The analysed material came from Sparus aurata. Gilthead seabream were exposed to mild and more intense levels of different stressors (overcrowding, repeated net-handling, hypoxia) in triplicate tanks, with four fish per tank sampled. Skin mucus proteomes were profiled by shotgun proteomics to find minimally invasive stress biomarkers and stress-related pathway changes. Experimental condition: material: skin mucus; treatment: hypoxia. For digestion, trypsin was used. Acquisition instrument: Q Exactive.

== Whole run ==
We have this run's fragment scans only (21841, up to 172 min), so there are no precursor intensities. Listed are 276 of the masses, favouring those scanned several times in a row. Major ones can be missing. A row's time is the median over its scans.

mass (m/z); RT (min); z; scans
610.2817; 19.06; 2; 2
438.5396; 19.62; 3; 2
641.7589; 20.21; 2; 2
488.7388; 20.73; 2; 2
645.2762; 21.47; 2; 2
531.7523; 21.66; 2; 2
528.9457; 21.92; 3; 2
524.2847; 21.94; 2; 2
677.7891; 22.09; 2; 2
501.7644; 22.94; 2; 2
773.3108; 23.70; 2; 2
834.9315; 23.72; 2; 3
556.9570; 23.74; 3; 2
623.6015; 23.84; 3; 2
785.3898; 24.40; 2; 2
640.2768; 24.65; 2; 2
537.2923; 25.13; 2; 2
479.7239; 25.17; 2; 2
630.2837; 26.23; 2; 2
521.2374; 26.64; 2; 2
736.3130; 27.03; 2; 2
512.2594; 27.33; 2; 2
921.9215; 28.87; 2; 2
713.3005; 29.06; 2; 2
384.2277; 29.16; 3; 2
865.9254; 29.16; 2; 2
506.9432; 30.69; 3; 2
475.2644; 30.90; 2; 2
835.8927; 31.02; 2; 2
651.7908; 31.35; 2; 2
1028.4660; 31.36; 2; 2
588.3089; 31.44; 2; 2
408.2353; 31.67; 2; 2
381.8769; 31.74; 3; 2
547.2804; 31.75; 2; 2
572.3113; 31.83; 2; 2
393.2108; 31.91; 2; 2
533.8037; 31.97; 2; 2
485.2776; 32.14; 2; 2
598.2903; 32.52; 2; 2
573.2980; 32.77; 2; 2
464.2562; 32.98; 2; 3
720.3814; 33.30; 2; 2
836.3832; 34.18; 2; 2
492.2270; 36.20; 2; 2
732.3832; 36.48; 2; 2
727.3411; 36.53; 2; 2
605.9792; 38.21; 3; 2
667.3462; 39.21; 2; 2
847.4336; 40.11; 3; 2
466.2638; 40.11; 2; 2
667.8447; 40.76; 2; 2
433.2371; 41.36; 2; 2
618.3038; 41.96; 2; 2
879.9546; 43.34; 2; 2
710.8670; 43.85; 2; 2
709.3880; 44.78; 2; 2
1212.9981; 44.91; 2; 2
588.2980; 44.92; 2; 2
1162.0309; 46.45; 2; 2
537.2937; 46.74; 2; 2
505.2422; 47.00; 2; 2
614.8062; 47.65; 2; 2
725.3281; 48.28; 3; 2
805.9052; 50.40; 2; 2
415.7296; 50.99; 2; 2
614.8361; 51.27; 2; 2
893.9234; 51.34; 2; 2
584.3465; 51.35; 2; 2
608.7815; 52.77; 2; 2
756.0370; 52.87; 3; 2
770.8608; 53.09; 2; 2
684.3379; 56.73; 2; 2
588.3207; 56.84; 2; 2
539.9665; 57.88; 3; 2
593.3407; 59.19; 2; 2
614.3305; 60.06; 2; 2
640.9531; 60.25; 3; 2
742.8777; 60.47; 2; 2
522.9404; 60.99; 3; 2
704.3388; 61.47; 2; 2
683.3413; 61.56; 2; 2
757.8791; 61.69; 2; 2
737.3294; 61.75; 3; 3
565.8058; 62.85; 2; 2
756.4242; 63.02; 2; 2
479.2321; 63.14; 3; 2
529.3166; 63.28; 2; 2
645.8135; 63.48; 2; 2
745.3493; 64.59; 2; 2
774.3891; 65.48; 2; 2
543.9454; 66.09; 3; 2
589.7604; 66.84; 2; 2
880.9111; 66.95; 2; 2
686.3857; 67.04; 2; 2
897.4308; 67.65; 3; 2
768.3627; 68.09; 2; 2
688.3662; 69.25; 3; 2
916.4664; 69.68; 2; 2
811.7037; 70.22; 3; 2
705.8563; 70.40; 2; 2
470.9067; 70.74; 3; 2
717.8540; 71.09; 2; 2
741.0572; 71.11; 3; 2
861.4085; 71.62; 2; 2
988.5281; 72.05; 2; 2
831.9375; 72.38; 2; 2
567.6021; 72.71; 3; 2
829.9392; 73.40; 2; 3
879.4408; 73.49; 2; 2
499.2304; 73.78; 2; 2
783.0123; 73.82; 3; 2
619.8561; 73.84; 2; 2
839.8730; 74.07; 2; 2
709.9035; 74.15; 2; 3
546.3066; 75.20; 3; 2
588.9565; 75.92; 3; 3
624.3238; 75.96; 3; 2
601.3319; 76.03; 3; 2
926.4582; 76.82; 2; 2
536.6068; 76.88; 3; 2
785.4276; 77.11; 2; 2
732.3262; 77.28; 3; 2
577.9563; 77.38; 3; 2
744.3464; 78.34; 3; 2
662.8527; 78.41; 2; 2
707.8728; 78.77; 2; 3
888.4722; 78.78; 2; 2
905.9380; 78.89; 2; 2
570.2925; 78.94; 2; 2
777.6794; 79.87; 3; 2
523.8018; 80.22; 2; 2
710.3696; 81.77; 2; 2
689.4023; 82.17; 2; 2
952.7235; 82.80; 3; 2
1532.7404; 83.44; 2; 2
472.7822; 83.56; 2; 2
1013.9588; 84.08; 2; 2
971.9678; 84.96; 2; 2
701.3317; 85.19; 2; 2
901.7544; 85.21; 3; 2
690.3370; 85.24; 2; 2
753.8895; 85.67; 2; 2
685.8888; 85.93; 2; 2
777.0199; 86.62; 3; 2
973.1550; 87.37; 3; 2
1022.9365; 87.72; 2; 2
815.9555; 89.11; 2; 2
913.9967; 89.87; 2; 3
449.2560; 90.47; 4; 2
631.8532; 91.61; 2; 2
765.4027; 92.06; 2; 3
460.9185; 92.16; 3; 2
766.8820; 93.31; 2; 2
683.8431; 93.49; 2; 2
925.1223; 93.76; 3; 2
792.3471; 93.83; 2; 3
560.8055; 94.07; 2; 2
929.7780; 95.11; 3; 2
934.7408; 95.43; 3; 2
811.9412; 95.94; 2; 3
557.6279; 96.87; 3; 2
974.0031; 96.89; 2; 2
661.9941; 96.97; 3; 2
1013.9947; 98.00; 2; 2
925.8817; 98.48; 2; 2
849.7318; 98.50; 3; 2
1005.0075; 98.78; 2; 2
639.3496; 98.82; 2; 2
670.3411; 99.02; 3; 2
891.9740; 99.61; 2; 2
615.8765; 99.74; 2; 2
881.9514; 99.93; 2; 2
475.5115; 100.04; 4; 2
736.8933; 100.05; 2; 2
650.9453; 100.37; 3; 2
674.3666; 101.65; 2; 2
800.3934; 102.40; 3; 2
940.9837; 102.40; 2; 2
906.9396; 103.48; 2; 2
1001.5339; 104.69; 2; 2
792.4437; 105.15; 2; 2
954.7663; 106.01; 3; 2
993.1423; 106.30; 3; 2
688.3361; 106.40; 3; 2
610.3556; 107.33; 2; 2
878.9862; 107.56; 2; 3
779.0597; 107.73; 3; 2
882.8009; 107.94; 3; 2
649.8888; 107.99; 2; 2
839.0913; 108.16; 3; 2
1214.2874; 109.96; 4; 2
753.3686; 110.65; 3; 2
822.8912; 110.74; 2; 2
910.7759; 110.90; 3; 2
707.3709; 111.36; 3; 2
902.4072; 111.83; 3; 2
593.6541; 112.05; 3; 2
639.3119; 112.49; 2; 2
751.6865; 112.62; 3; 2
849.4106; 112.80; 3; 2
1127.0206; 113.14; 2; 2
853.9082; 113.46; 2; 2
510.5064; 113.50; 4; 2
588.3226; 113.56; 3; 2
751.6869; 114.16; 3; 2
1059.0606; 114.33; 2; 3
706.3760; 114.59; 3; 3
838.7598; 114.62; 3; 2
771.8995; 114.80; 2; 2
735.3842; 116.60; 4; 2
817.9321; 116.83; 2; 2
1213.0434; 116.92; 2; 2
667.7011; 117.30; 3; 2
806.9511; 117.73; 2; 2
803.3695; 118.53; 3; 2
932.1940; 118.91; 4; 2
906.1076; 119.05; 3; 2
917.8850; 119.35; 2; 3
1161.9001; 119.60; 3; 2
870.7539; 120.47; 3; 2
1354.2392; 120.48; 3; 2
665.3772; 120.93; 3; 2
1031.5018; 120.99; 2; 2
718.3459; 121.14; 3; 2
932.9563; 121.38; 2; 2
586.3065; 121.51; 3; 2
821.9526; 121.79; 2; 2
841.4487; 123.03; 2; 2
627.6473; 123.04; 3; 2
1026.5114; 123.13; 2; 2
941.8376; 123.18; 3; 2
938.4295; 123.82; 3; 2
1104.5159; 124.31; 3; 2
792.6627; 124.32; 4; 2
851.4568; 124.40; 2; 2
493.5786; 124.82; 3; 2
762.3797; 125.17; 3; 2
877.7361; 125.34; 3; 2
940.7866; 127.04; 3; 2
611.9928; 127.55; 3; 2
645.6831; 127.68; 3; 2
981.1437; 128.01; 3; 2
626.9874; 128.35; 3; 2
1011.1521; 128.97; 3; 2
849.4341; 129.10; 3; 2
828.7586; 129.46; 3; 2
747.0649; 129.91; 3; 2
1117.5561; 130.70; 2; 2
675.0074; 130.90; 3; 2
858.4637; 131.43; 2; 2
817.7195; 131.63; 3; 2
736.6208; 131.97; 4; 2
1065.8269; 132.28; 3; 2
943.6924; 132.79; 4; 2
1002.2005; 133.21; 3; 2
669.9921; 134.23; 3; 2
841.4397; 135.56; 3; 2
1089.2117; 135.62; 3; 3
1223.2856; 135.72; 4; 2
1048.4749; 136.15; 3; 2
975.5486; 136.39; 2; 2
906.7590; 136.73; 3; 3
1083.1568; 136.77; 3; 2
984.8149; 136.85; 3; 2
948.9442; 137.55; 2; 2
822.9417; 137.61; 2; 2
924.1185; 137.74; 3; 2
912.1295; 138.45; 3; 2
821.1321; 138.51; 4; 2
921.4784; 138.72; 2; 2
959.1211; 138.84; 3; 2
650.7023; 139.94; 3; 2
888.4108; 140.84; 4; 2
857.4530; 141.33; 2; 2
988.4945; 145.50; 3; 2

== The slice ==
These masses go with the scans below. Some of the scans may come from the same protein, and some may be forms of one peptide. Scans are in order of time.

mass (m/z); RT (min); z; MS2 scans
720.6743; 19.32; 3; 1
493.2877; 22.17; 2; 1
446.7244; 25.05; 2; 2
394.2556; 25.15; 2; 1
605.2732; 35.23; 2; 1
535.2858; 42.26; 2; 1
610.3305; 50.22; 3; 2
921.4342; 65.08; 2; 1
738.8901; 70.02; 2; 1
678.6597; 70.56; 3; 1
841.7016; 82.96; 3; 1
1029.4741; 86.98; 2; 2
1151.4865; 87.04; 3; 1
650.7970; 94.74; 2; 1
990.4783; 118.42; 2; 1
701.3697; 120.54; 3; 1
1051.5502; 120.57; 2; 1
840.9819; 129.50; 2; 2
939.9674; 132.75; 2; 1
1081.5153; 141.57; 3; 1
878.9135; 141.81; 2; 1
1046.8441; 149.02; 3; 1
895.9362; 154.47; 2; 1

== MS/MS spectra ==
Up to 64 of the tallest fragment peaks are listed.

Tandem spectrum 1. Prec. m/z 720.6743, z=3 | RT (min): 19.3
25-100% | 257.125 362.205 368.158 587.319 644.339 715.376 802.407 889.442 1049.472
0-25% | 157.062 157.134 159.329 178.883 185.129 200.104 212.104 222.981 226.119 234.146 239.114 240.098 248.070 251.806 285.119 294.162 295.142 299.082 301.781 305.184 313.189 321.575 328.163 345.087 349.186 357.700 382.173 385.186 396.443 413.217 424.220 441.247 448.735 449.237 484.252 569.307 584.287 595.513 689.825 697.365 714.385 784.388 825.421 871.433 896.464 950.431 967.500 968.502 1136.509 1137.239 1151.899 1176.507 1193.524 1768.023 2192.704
Peak assignments: 305.184 [y3], 362.205 [y4], 587.319 [y6], 294.162 [y6++], 644.339 [y7], 715.376 [y8], 802.407 [y9], 889.442 [y10], 1049.472 [y11], 1136.509 [y12], 1193.524 [y13], 185.129 [b2], 313.189 [b3], 441.247 [b4], 569.307 [b5], 697.365 [b6], 825.421 [b7], 896.464 [b8], 967.500 [b9], 349.186 [y8-H2O++], 871.433 [y10-H2O], 1176.507 [y13-NH3], 424.220 [b4-NH3], 157.134 [a2], 200.104 [AQ internal], 226.119 [PQ internal], 248.070 [SC[Carbamidomethyl] internal], 257.125 [QQ internal], 328.163 [AQQ internal], 385.186 [QQQ internal], 968.502 [b9 iso1]
Top hit: LAQQQQQAAGSC[Carbamidomethyl]SSAGPQGGTK (confidence 99%)
Source protein: TBL1X/Y related 1b (tbl1xr1b, A0A671UJV8)

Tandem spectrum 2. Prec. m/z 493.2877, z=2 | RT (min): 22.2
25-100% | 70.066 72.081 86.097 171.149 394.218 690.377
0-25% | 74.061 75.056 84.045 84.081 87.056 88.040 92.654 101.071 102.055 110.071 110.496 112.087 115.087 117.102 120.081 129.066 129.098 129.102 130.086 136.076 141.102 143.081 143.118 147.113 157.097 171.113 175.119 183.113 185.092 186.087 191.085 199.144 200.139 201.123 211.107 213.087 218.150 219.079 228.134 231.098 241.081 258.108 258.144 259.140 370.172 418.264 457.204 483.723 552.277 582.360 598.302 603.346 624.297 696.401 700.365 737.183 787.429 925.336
Peak assignments: 147.113 [y1], 218.150 [y2], 418.264 [y4], 603.346 [y6], 690.377 [y7], 787.429 [y8], 394.218 [y8++], 199.144 [b2], 129.102 [y1-H2O], 130.086 [y1-NH3], 200.139 [y2-H2O], 201.123 [y2-NH3], 171.149 [a2], 157.097 [PS-CO internal], 185.092 [PS internal], 186.087 [GQ internal], 370.172 [PSGQ internal], 457.204 [PSGQS internal], 70.066 [immonium P], 72.081 [immonium V], 84.045 [immonium Q-NH3], 84.081 [immonium K-NH3], 86.097 [immonium L/I], 101.071 [immonium Q]
Top hit: VVPSGQSLAK (confidence 99%)
Source protein: Calpain 12 (capn12, A0A671VZW4)

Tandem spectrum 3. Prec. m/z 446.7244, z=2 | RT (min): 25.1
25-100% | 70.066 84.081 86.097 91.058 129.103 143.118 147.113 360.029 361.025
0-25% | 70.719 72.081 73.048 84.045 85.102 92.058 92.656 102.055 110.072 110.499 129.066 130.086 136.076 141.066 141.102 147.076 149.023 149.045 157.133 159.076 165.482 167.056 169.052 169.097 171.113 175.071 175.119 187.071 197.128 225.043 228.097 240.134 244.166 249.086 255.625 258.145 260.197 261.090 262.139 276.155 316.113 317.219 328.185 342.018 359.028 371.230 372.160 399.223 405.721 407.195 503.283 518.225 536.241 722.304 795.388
Peak assignments: -
Top hit: not identified

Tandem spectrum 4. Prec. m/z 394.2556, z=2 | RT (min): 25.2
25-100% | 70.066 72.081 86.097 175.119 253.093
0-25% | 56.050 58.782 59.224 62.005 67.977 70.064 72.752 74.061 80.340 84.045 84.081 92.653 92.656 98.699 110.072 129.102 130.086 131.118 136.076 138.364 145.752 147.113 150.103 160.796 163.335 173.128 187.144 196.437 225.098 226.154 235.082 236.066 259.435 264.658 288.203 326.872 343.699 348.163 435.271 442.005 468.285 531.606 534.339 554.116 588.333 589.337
Peak assignments: -
Top hit: no reliable match

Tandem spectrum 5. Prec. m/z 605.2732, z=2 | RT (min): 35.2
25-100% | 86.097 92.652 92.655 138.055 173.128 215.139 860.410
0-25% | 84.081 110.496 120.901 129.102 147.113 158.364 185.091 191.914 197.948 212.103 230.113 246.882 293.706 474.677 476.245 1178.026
Peak assignments: -
Top hit: no reliable match

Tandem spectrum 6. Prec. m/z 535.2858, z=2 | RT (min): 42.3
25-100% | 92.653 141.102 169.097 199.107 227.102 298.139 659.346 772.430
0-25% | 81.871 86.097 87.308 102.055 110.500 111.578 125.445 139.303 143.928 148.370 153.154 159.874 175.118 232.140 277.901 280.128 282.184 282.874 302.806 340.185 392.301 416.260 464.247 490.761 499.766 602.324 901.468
Peak assignments: 175.118 [y1], 232.140 [y2], 416.260 [y4], 602.324 [y6], 659.346 [y7], 772.430 [y8], 901.468 [y9], 499.766 [y10++], 169.097 [b2], 298.139 [b3], 490.761 [y10-H2O++], 280.128 [b3-H2O], 141.102 [a2], 199.107 [PE-CO internal], 227.102 [PE internal], 340.185 [PEI internal], 86.097 [immonium L/I], 102.055 [immonium E]
Top hit: APEIGGEALGR (confidence 99%)
Source protein: Alpha-1 globin (LOC115576217, Q19LH3)

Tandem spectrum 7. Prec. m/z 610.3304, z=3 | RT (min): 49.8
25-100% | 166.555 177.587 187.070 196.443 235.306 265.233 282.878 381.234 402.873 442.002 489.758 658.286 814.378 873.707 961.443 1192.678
Peak assignments: 658.286 [b6], 814.378 [b8], 961.443 [b9]
Top hit: RGENSNVGFIQLNRPK (confidence 60%)
Source protein: Enoyl-CoA hydratase, mitochondrial (ECH, M9P050), if the peptide is right

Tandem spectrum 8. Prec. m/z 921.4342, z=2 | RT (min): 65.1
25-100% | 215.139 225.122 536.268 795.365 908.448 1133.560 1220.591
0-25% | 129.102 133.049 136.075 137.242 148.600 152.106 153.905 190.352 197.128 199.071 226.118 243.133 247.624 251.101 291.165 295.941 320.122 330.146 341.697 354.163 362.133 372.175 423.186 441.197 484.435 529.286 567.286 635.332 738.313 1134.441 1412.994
Peak assignments: 291.165 [y3], 536.268 [y6], 635.332 [y7], 795.365 [y8], 908.448 [y9], 1133.560 [y11], 567.286 [y11++], 1220.591 [y12], 243.133 [b2], 372.175 [b3], 129.102 [y1-H2O], 225.122 [b2-H2O], 354.163 [b3-H2O], 441.197 [b4-H2O], 215.139 [a2], 226.118 [PQ internal], 251.101 [SY internal], 136.075 [immonium Y]
Top hit: EIESYSPQLC[Carbamidomethyl]VSSAGSK (confidence 99%)
Source protein: Envoplakin a (evpla, A0A671YGU6)

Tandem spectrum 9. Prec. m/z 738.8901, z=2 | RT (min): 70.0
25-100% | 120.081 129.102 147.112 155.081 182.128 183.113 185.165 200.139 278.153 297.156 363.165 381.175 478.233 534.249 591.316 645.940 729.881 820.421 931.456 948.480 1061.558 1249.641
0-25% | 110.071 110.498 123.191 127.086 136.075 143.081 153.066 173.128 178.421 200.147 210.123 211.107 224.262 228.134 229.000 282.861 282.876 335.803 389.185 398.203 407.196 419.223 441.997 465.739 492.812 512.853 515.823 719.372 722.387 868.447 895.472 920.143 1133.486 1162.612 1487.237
Peak assignments: 147.112 [y1], 278.153 [y2], 407.196 [y3], 478.233 [y4], 591.316 [y5], 719.372 [y6], 820.421 [y7], 948.480 [y8], 1061.558 [y9], 1162.612 [y10], 1249.641 [y11], 228.134 [b2], 129.102 [y1-H2O], 389.185 [y3-H2O], 931.456 [y8-NH3], 465.739 [y8-H2O++], 210.123 [b2-H2O], 211.107 [b2-NH3], 297.156 [b3-H2O], 398.203 [b4-H2O], 868.447 [b8-H2O], 200.139 [a2], 729.881 [parent-H2O++]
Top hit: QVSTLQTQLAEMK (confidence 99%)
Source protein: Myosin-9 (MYH9, A0A671YFK1)

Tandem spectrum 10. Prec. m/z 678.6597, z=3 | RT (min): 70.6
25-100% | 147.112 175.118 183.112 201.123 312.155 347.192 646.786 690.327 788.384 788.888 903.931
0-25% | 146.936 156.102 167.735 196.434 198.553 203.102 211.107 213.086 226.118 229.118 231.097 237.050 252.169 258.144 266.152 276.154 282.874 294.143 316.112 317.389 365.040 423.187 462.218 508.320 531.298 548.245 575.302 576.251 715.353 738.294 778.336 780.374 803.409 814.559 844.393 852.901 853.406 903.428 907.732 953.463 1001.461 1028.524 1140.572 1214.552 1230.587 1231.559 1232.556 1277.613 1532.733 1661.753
Peak assignments: 147.112 [y1], 276.154 [y2], 347.192 [y3], 462.218 [y4], 575.302 [y5], 690.327 [y6], 803.409 [y7], 1028.524 [y9], 788.384 [y13++], 852.901 [y14++], 903.428 [y15++], 229.118 [b2], 1231.559 [b10], 844.393 [b14++], 258.144 [y2-H2O], 211.107 [b2-H2O], 312.155 [b3-H2O], 201.123 [a2], 316.112 [DAE internal], 548.245 [FERD internal], 788.888 [y13++ iso1], 853.406 [y14++ iso1], 1232.556 [b10 iso1]
Top hit: EVTEFERDPQLDIDAEK (confidence 99%)
Source protein: Envoplakin a (evpla, A0A671YGU6)

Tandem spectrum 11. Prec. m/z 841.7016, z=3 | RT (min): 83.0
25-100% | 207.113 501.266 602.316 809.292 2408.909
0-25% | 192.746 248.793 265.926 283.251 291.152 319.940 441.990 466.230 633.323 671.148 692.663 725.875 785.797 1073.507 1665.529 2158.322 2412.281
Peak assignments: 501.266 [y4], 602.316 [y5], 1073.507 [y9], 809.292 [b8], 207.113 [a2]
Top hit: AYSGDEDALNDAEVNGNWTPQEK (confidence 60%)
Source protein: Programmed cell death protein 4 (pdcd4a, A0A671X7B3), if the peptide is right

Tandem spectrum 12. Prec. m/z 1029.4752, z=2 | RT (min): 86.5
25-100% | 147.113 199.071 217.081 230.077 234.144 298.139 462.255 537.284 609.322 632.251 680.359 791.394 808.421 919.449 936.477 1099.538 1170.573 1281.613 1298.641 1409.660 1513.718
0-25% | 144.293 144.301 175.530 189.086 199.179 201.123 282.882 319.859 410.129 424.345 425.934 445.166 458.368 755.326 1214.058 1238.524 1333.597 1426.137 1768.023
Peak assignments: 147.113 [y1], 234.144 [y2], 462.255 [y4], 609.322 [y5], 680.359 [y6], 808.421 [y7], 936.477 [y8], 1099.538 [y9], 1170.573 [y10], 1298.641 [y11], 1513.718 [y13], 217.081 [b2], 632.251 [b6], 791.394 [y7-NH3], 919.449 [y8-NH3], 1281.613 [y11-NH3], 1409.660 [y12-NH3], 199.071 [b2-H2O], 298.139 [b3-H2O], 189.086 [a2], 201.123 [TV internal], 230.077 [DN internal], 445.166 [DNSQ internal]
Top hit: DTVDNSQQAYQQAFDISK (confidence 99%)
Source protein: Tyrosine 3-monooxygenase/tryptophan 5-monooxygenase activation protein beta (YWHAB, A0A671XKB9)

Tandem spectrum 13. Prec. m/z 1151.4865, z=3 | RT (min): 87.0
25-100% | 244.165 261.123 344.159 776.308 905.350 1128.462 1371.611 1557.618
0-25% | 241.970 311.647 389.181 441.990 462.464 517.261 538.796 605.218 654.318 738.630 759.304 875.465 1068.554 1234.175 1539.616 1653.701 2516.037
Peak assignments: 244.165 [y2], 517.261 [y5], 654.318 [y6], 1371.611 [y12], 261.123 [b2], 389.181 [b3], 776.308 [b6], 905.350 [b7], 1557.618 [b13], 1539.616 [b13-H2O], 605.218 [PNDYD internal]
Top hit: PYQEEEETTTAYDPYTYPNDYDLHTGDPK (confidence 90%)
Source protein: Eukaryotic translation initiation factor 3 subunit L (EIF3L, A0A671XK34)

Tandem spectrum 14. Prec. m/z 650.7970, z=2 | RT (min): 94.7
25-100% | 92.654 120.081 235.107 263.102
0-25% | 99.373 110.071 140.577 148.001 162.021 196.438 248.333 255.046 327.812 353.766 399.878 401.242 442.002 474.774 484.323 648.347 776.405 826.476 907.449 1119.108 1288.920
Peak assignments: 648.347 [y5], 776.405 [y6], 907.449 [y7], 263.102 [b2], 235.107 [a2], 120.081 [immonium F]
Top hit: DFMMQQTMLR (confidence 90%)
Source protein: Lactoylglutathione lyase (GLO1, A0A671YQL2)

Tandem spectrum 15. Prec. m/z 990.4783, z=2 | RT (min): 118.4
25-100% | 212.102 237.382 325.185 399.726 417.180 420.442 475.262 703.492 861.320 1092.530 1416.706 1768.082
Peak assignments: 475.262 [y4], 1092.530 [y9], 1416.706 [y12], 417.180 [b4], 212.102 [PN internal], 325.185 [PNL internal]
Top hit: LGMDFPNLPYLEDGDRK (confidence 90%)
Source protein: glutathione transferase (GSTM3, A0A671TME4)

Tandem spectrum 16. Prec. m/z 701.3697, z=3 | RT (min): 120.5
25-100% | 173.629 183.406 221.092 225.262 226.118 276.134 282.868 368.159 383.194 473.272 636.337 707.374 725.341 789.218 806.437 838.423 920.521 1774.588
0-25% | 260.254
Peak assignments: 473.272 [y4], 636.337 [y5], 707.374 [y6], 806.437 [y7], 725.341 [b8], 838.423 [b9]
Top hit: APEIGGEALGRMLVAYPQTK isolated at M+1 (confidence 90%)
Source protein: Alpha-1 globin (LOC115576217, Q19LH3)

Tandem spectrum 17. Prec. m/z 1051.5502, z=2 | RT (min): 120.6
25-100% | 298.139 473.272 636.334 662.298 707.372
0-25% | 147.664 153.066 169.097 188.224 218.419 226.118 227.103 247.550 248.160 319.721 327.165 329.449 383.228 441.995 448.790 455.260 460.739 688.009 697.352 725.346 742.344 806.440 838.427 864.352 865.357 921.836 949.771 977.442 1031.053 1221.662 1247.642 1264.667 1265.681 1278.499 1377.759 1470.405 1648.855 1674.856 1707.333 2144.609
Peak assignments: 248.160 [y2], 473.272 [y4], 636.334 [y5], 707.372 [y6], 806.440 [y7], 169.097 [b2], 298.139 [b3], 725.346 [b8], 838.427 [b9], 455.260 [y4-H2O], 697.352 [a8], 327.165 [PQT internal]
Top hit: APEIGGEALGRMLVAYPQTK isolated at M+1 (confidence 90%)
Source protein: Alpha-1 globin (LOC115576217, Q19LH3)

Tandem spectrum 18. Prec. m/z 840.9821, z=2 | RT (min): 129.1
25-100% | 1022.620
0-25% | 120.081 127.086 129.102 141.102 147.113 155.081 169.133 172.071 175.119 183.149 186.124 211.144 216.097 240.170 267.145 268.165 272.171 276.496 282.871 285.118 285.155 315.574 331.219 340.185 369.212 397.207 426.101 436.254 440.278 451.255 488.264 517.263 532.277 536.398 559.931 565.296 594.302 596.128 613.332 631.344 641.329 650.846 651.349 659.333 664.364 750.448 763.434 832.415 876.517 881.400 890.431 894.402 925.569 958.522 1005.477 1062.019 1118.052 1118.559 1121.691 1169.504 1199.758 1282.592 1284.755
Peak assignments: 147.113 [y1], 925.569 [y9], 1022.620 [y10], 1121.691 [y11], 1284.755 [y12], 155.081 [b2], 268.165 [b3], 397.207 [b4], 659.333 [b6], 129.102 [y1-H2O], 641.329 [b6-H2O], 127.086 [a2], 240.170 [a3], 369.212 [a4], 631.344 [a6], 340.185 [PLE internal], 436.254 [PPAAV internal], 565.296 [PPAAVE internal]
Top hit: GPLEYVPPAAVEVVLK (confidence 90%)
Source protein: Major vault protein (MVP, A0A671WGR6)

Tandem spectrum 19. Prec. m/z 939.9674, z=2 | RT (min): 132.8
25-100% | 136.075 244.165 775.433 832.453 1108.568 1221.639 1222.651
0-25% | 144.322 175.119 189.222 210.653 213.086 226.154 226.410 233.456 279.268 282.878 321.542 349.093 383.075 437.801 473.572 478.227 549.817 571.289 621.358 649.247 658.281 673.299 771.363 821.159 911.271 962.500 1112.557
Peak assignments: 244.165 [y2], 621.358 [y5], 775.433 [y7], 832.453 [y8], 1108.568 [y10], 1221.639 [y11], 658.281 [b6], 771.363 [b7], 226.154 [y2-H2O], 136.075 [immonium Y], 1222.651 [y11 iso1]
Top hit: VAGDEWLFEGPGTYIPK (confidence 90%)
Source protein: Major vault protein (MVP, A0A671WGR6)

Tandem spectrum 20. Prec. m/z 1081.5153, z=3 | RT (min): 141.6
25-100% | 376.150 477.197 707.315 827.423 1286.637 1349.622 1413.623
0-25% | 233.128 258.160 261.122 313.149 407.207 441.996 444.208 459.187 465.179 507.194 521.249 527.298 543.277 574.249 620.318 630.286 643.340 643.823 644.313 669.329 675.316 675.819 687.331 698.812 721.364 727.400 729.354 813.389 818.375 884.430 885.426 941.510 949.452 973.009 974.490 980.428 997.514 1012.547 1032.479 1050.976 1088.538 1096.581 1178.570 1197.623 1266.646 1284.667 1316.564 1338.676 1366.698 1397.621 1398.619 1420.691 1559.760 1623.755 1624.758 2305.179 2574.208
Peak assignments: 407.207 [y3], 521.249 [y4], 620.318 [y5], 721.364 [y6], 949.452 [y8], 1316.564 [y11], 1413.623 [y12], 707.315 [y12++], 1623.755 [y14], 630.286 [b5], 729.354 [b6], 941.510 [b8], 1012.547 [b9], 818.375 [y7-NH3], 1349.622 [y12-CH4SO], 675.316 [y12-CH4SO++], 1559.760 [y14-CH4SO], 258.160 [a2], 376.150 [PYD internal], 444.208 [VDTQ internal], 465.179 [PGYM[Oxidation] internal], 477.197 [PYDT internal], 507.194 [MPYD internal], 574.249 [PYDTP internal], 687.331 [PYDTPI internal], 1624.758 [y14 iso1]
Top hit: WVDTQVVLAMPYDTPIPGYM[Oxidation]NNTVNTMR (confidence 90%)
Source protein: Alpha-1,4 glucan phosphorylase (PYGL, A0A671WEA0)

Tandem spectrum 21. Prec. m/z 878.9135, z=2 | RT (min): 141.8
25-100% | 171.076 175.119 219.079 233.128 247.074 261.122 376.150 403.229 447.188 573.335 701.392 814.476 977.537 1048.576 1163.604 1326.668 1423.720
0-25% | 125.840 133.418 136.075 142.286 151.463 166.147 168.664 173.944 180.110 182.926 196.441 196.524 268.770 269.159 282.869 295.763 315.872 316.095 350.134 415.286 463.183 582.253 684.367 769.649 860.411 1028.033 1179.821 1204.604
Peak assignments: 175.119 [y1], 403.229 [y3], 573.335 [y5], 701.392 [y6], 814.476 [y7], 977.537 [y8], 1048.576 [y9], 1163.604 [y10], 1326.668 [y11], 1423.720 [y12], 247.074 [b2], 684.367 [y6-NH3], 316.095 [b3-H2O], 219.079 [a2], 233.128 [PY-CO internal], 261.122 [PY internal], 350.134 [YDA internal], 376.150 [PYD internal], 447.188 [PYDA internal], 463.183 [SPYD internal], 136.075 [immonium Y]
Top hit: DMSPYDAYLQGLIDR (confidence 99%)
Source protein: Envoplakin a (evpla, A0A671YGU6)

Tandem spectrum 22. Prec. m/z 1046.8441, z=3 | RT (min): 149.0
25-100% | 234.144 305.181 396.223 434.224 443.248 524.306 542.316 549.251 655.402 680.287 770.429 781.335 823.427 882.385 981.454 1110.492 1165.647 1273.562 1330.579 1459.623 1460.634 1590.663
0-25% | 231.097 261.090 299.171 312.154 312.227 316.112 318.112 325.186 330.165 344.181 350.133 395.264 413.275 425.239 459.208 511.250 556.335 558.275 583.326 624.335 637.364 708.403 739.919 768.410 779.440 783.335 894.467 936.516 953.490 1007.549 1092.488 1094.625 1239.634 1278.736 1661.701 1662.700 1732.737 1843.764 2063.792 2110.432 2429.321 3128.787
Peak assignments: 234.144 [y2], 305.181 [y3], 434.224 [y4], 549.251 [y5], 680.287 [y6], 781.335 [y7], 882.385 [y8], 981.454 [y9], 1110.492 [y10], 1273.562 [y11], 1330.579 [y12], 1459.623 [y13], 1590.663 [y14], 1661.701 [y15], 1732.737 [y16], 312.227 [b3], 413.275 [b4], 542.316 [b5], 655.402 [b6], 770.429 [b7], 1165.647 [b11], 1278.736 [b12], 1092.488 [y10-H2O], 1843.764 [y17-NH3], 395.264 [b4-H2O], 524.306 [b5-H2O], 231.097 [TE internal], 261.090 [ME internal], 299.171 [INA internal], 312.154 [VTE-H2O internal], 316.112 [DEA internal], 318.112 [MEG internal], 325.186 [PIN internal], 330.165 [VTE internal], 344.181 [TEI internal], 350.133 [EGY internal], 396.223 [PINA internal], 443.248 [IVTE internal], 459.208 [TEID internal], 637.364 [PINALQ internal], 1460.634 [y13 iso1], 1662.700 [y15 iso1]
Top hit: VIVTEIDPINALQAAMEGYEVTTMDEASK (confidence 99%)
Source protein: adenosylhomocysteinase (AHCY, A0A671UQ44)

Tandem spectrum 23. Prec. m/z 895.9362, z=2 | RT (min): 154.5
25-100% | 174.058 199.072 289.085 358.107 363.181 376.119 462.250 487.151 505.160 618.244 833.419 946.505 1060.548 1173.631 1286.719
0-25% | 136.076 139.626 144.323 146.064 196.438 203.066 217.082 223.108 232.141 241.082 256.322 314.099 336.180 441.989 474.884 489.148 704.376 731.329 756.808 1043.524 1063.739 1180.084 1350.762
Peak assignments: 232.141 [y2], 363.181 [y3], 462.250 [y4], 704.376 [y6], 833.419 [y7], 946.505 [y8], 1060.548 [y9], 1173.631 [y10], 1286.719 [y11], 174.058 [b1], 289.085 [b2], 376.119 [b3], 505.160 [b4], 618.244 [b5], 731.329 [b6], 1043.524 [y9-NH3], 358.107 [b3-H2O], 487.151 [b4-H2O], 146.064 [a1], 199.072 [SE-H2O internal], 203.066 [DS internal], 217.082 [SE internal]
Top hit: [Acetyl]-MDSEILNIEEIVMGR (confidence 99%)
Source protein: Putative zinc finger protein 66 (znf576.2, A0A671XIS4)

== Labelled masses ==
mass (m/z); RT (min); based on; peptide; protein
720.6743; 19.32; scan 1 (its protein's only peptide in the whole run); LAQQQQQAAGSC[Carbamidomethyl]SSAGPQGGTK; tbl1xr1b (rests on one peptide)
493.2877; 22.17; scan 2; VVPSGQSLAK; capn12
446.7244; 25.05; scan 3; no label; -
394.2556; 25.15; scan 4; no label; -
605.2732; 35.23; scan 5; no label; -
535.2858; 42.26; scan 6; APEIGGEALGR; Alpha-1 globin (Q19LH3)
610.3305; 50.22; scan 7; RGENSNVGFIQLNRPK (uncertain); ECH, if the peptide is right
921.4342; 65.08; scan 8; EIESYSPQLC[Carbamidomethyl]VSSAGSK; evpla
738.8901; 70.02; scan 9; QVSTLQTQLAEMK; MYH9
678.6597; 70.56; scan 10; EVTEFERDPQLDIDAEK; evpla
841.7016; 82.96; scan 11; AYSGDEDALNDAEVNGNWTPQEK (uncertain); pdcd4a, if the peptide is right
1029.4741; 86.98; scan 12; DTVDNSQQAYQQAFDISK; YWHAB
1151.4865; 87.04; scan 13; PYQEEEETTTAYDPYTYPNDYDLHTGDPK; EIF3L
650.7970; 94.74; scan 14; DFMMQQTMLR; GLO1
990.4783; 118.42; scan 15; LGMDFPNLPYLEDGDRK; GSTM3
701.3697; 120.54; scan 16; APEIGGEALGRMLVAYPQTK isolated at M+1; Alpha-1 globin (Q19LH3)
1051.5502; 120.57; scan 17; APEIGGEALGRMLVAYPQTK isolated at M+1; Alpha-1 globin (Q19LH3)
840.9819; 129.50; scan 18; GPLEYVPPAAVEVVLK; MVP
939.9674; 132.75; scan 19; VAGDEWLFEGPGTYIPK; MVP
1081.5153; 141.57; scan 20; WVDTQVVLAMPYDTPIPGYM[Oxidation]NNTVNTMR; PYGL
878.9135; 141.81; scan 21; DMSPYDAYLQGLIDR; evpla
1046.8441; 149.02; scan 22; VIVTEIDPINALQAAMEGYEVTTMDEASK; AHCY
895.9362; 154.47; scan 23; [Acetyl]-MDSEILNIEEIVMGR; znf576.2

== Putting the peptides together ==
- Scans 6, 16 and 17: 2 peptides of Alpha-1 globin (LOC115576217, Q19LH3). These scans cover residues 22-41 of its 144 residues.
- Scans 8, 10 and 21: 3 peptides of Envoplakin a (evpla, A0A671YGU6). These scans cover residues 172-188, 991-1007 and 1668-1682 of its 1991 residues.
- Scans 18 and 19: 2 peptides of Major vault protein (MVP, A0A671WGR6). These scans cover residues 151-167 and 395-410 of its 882 residues.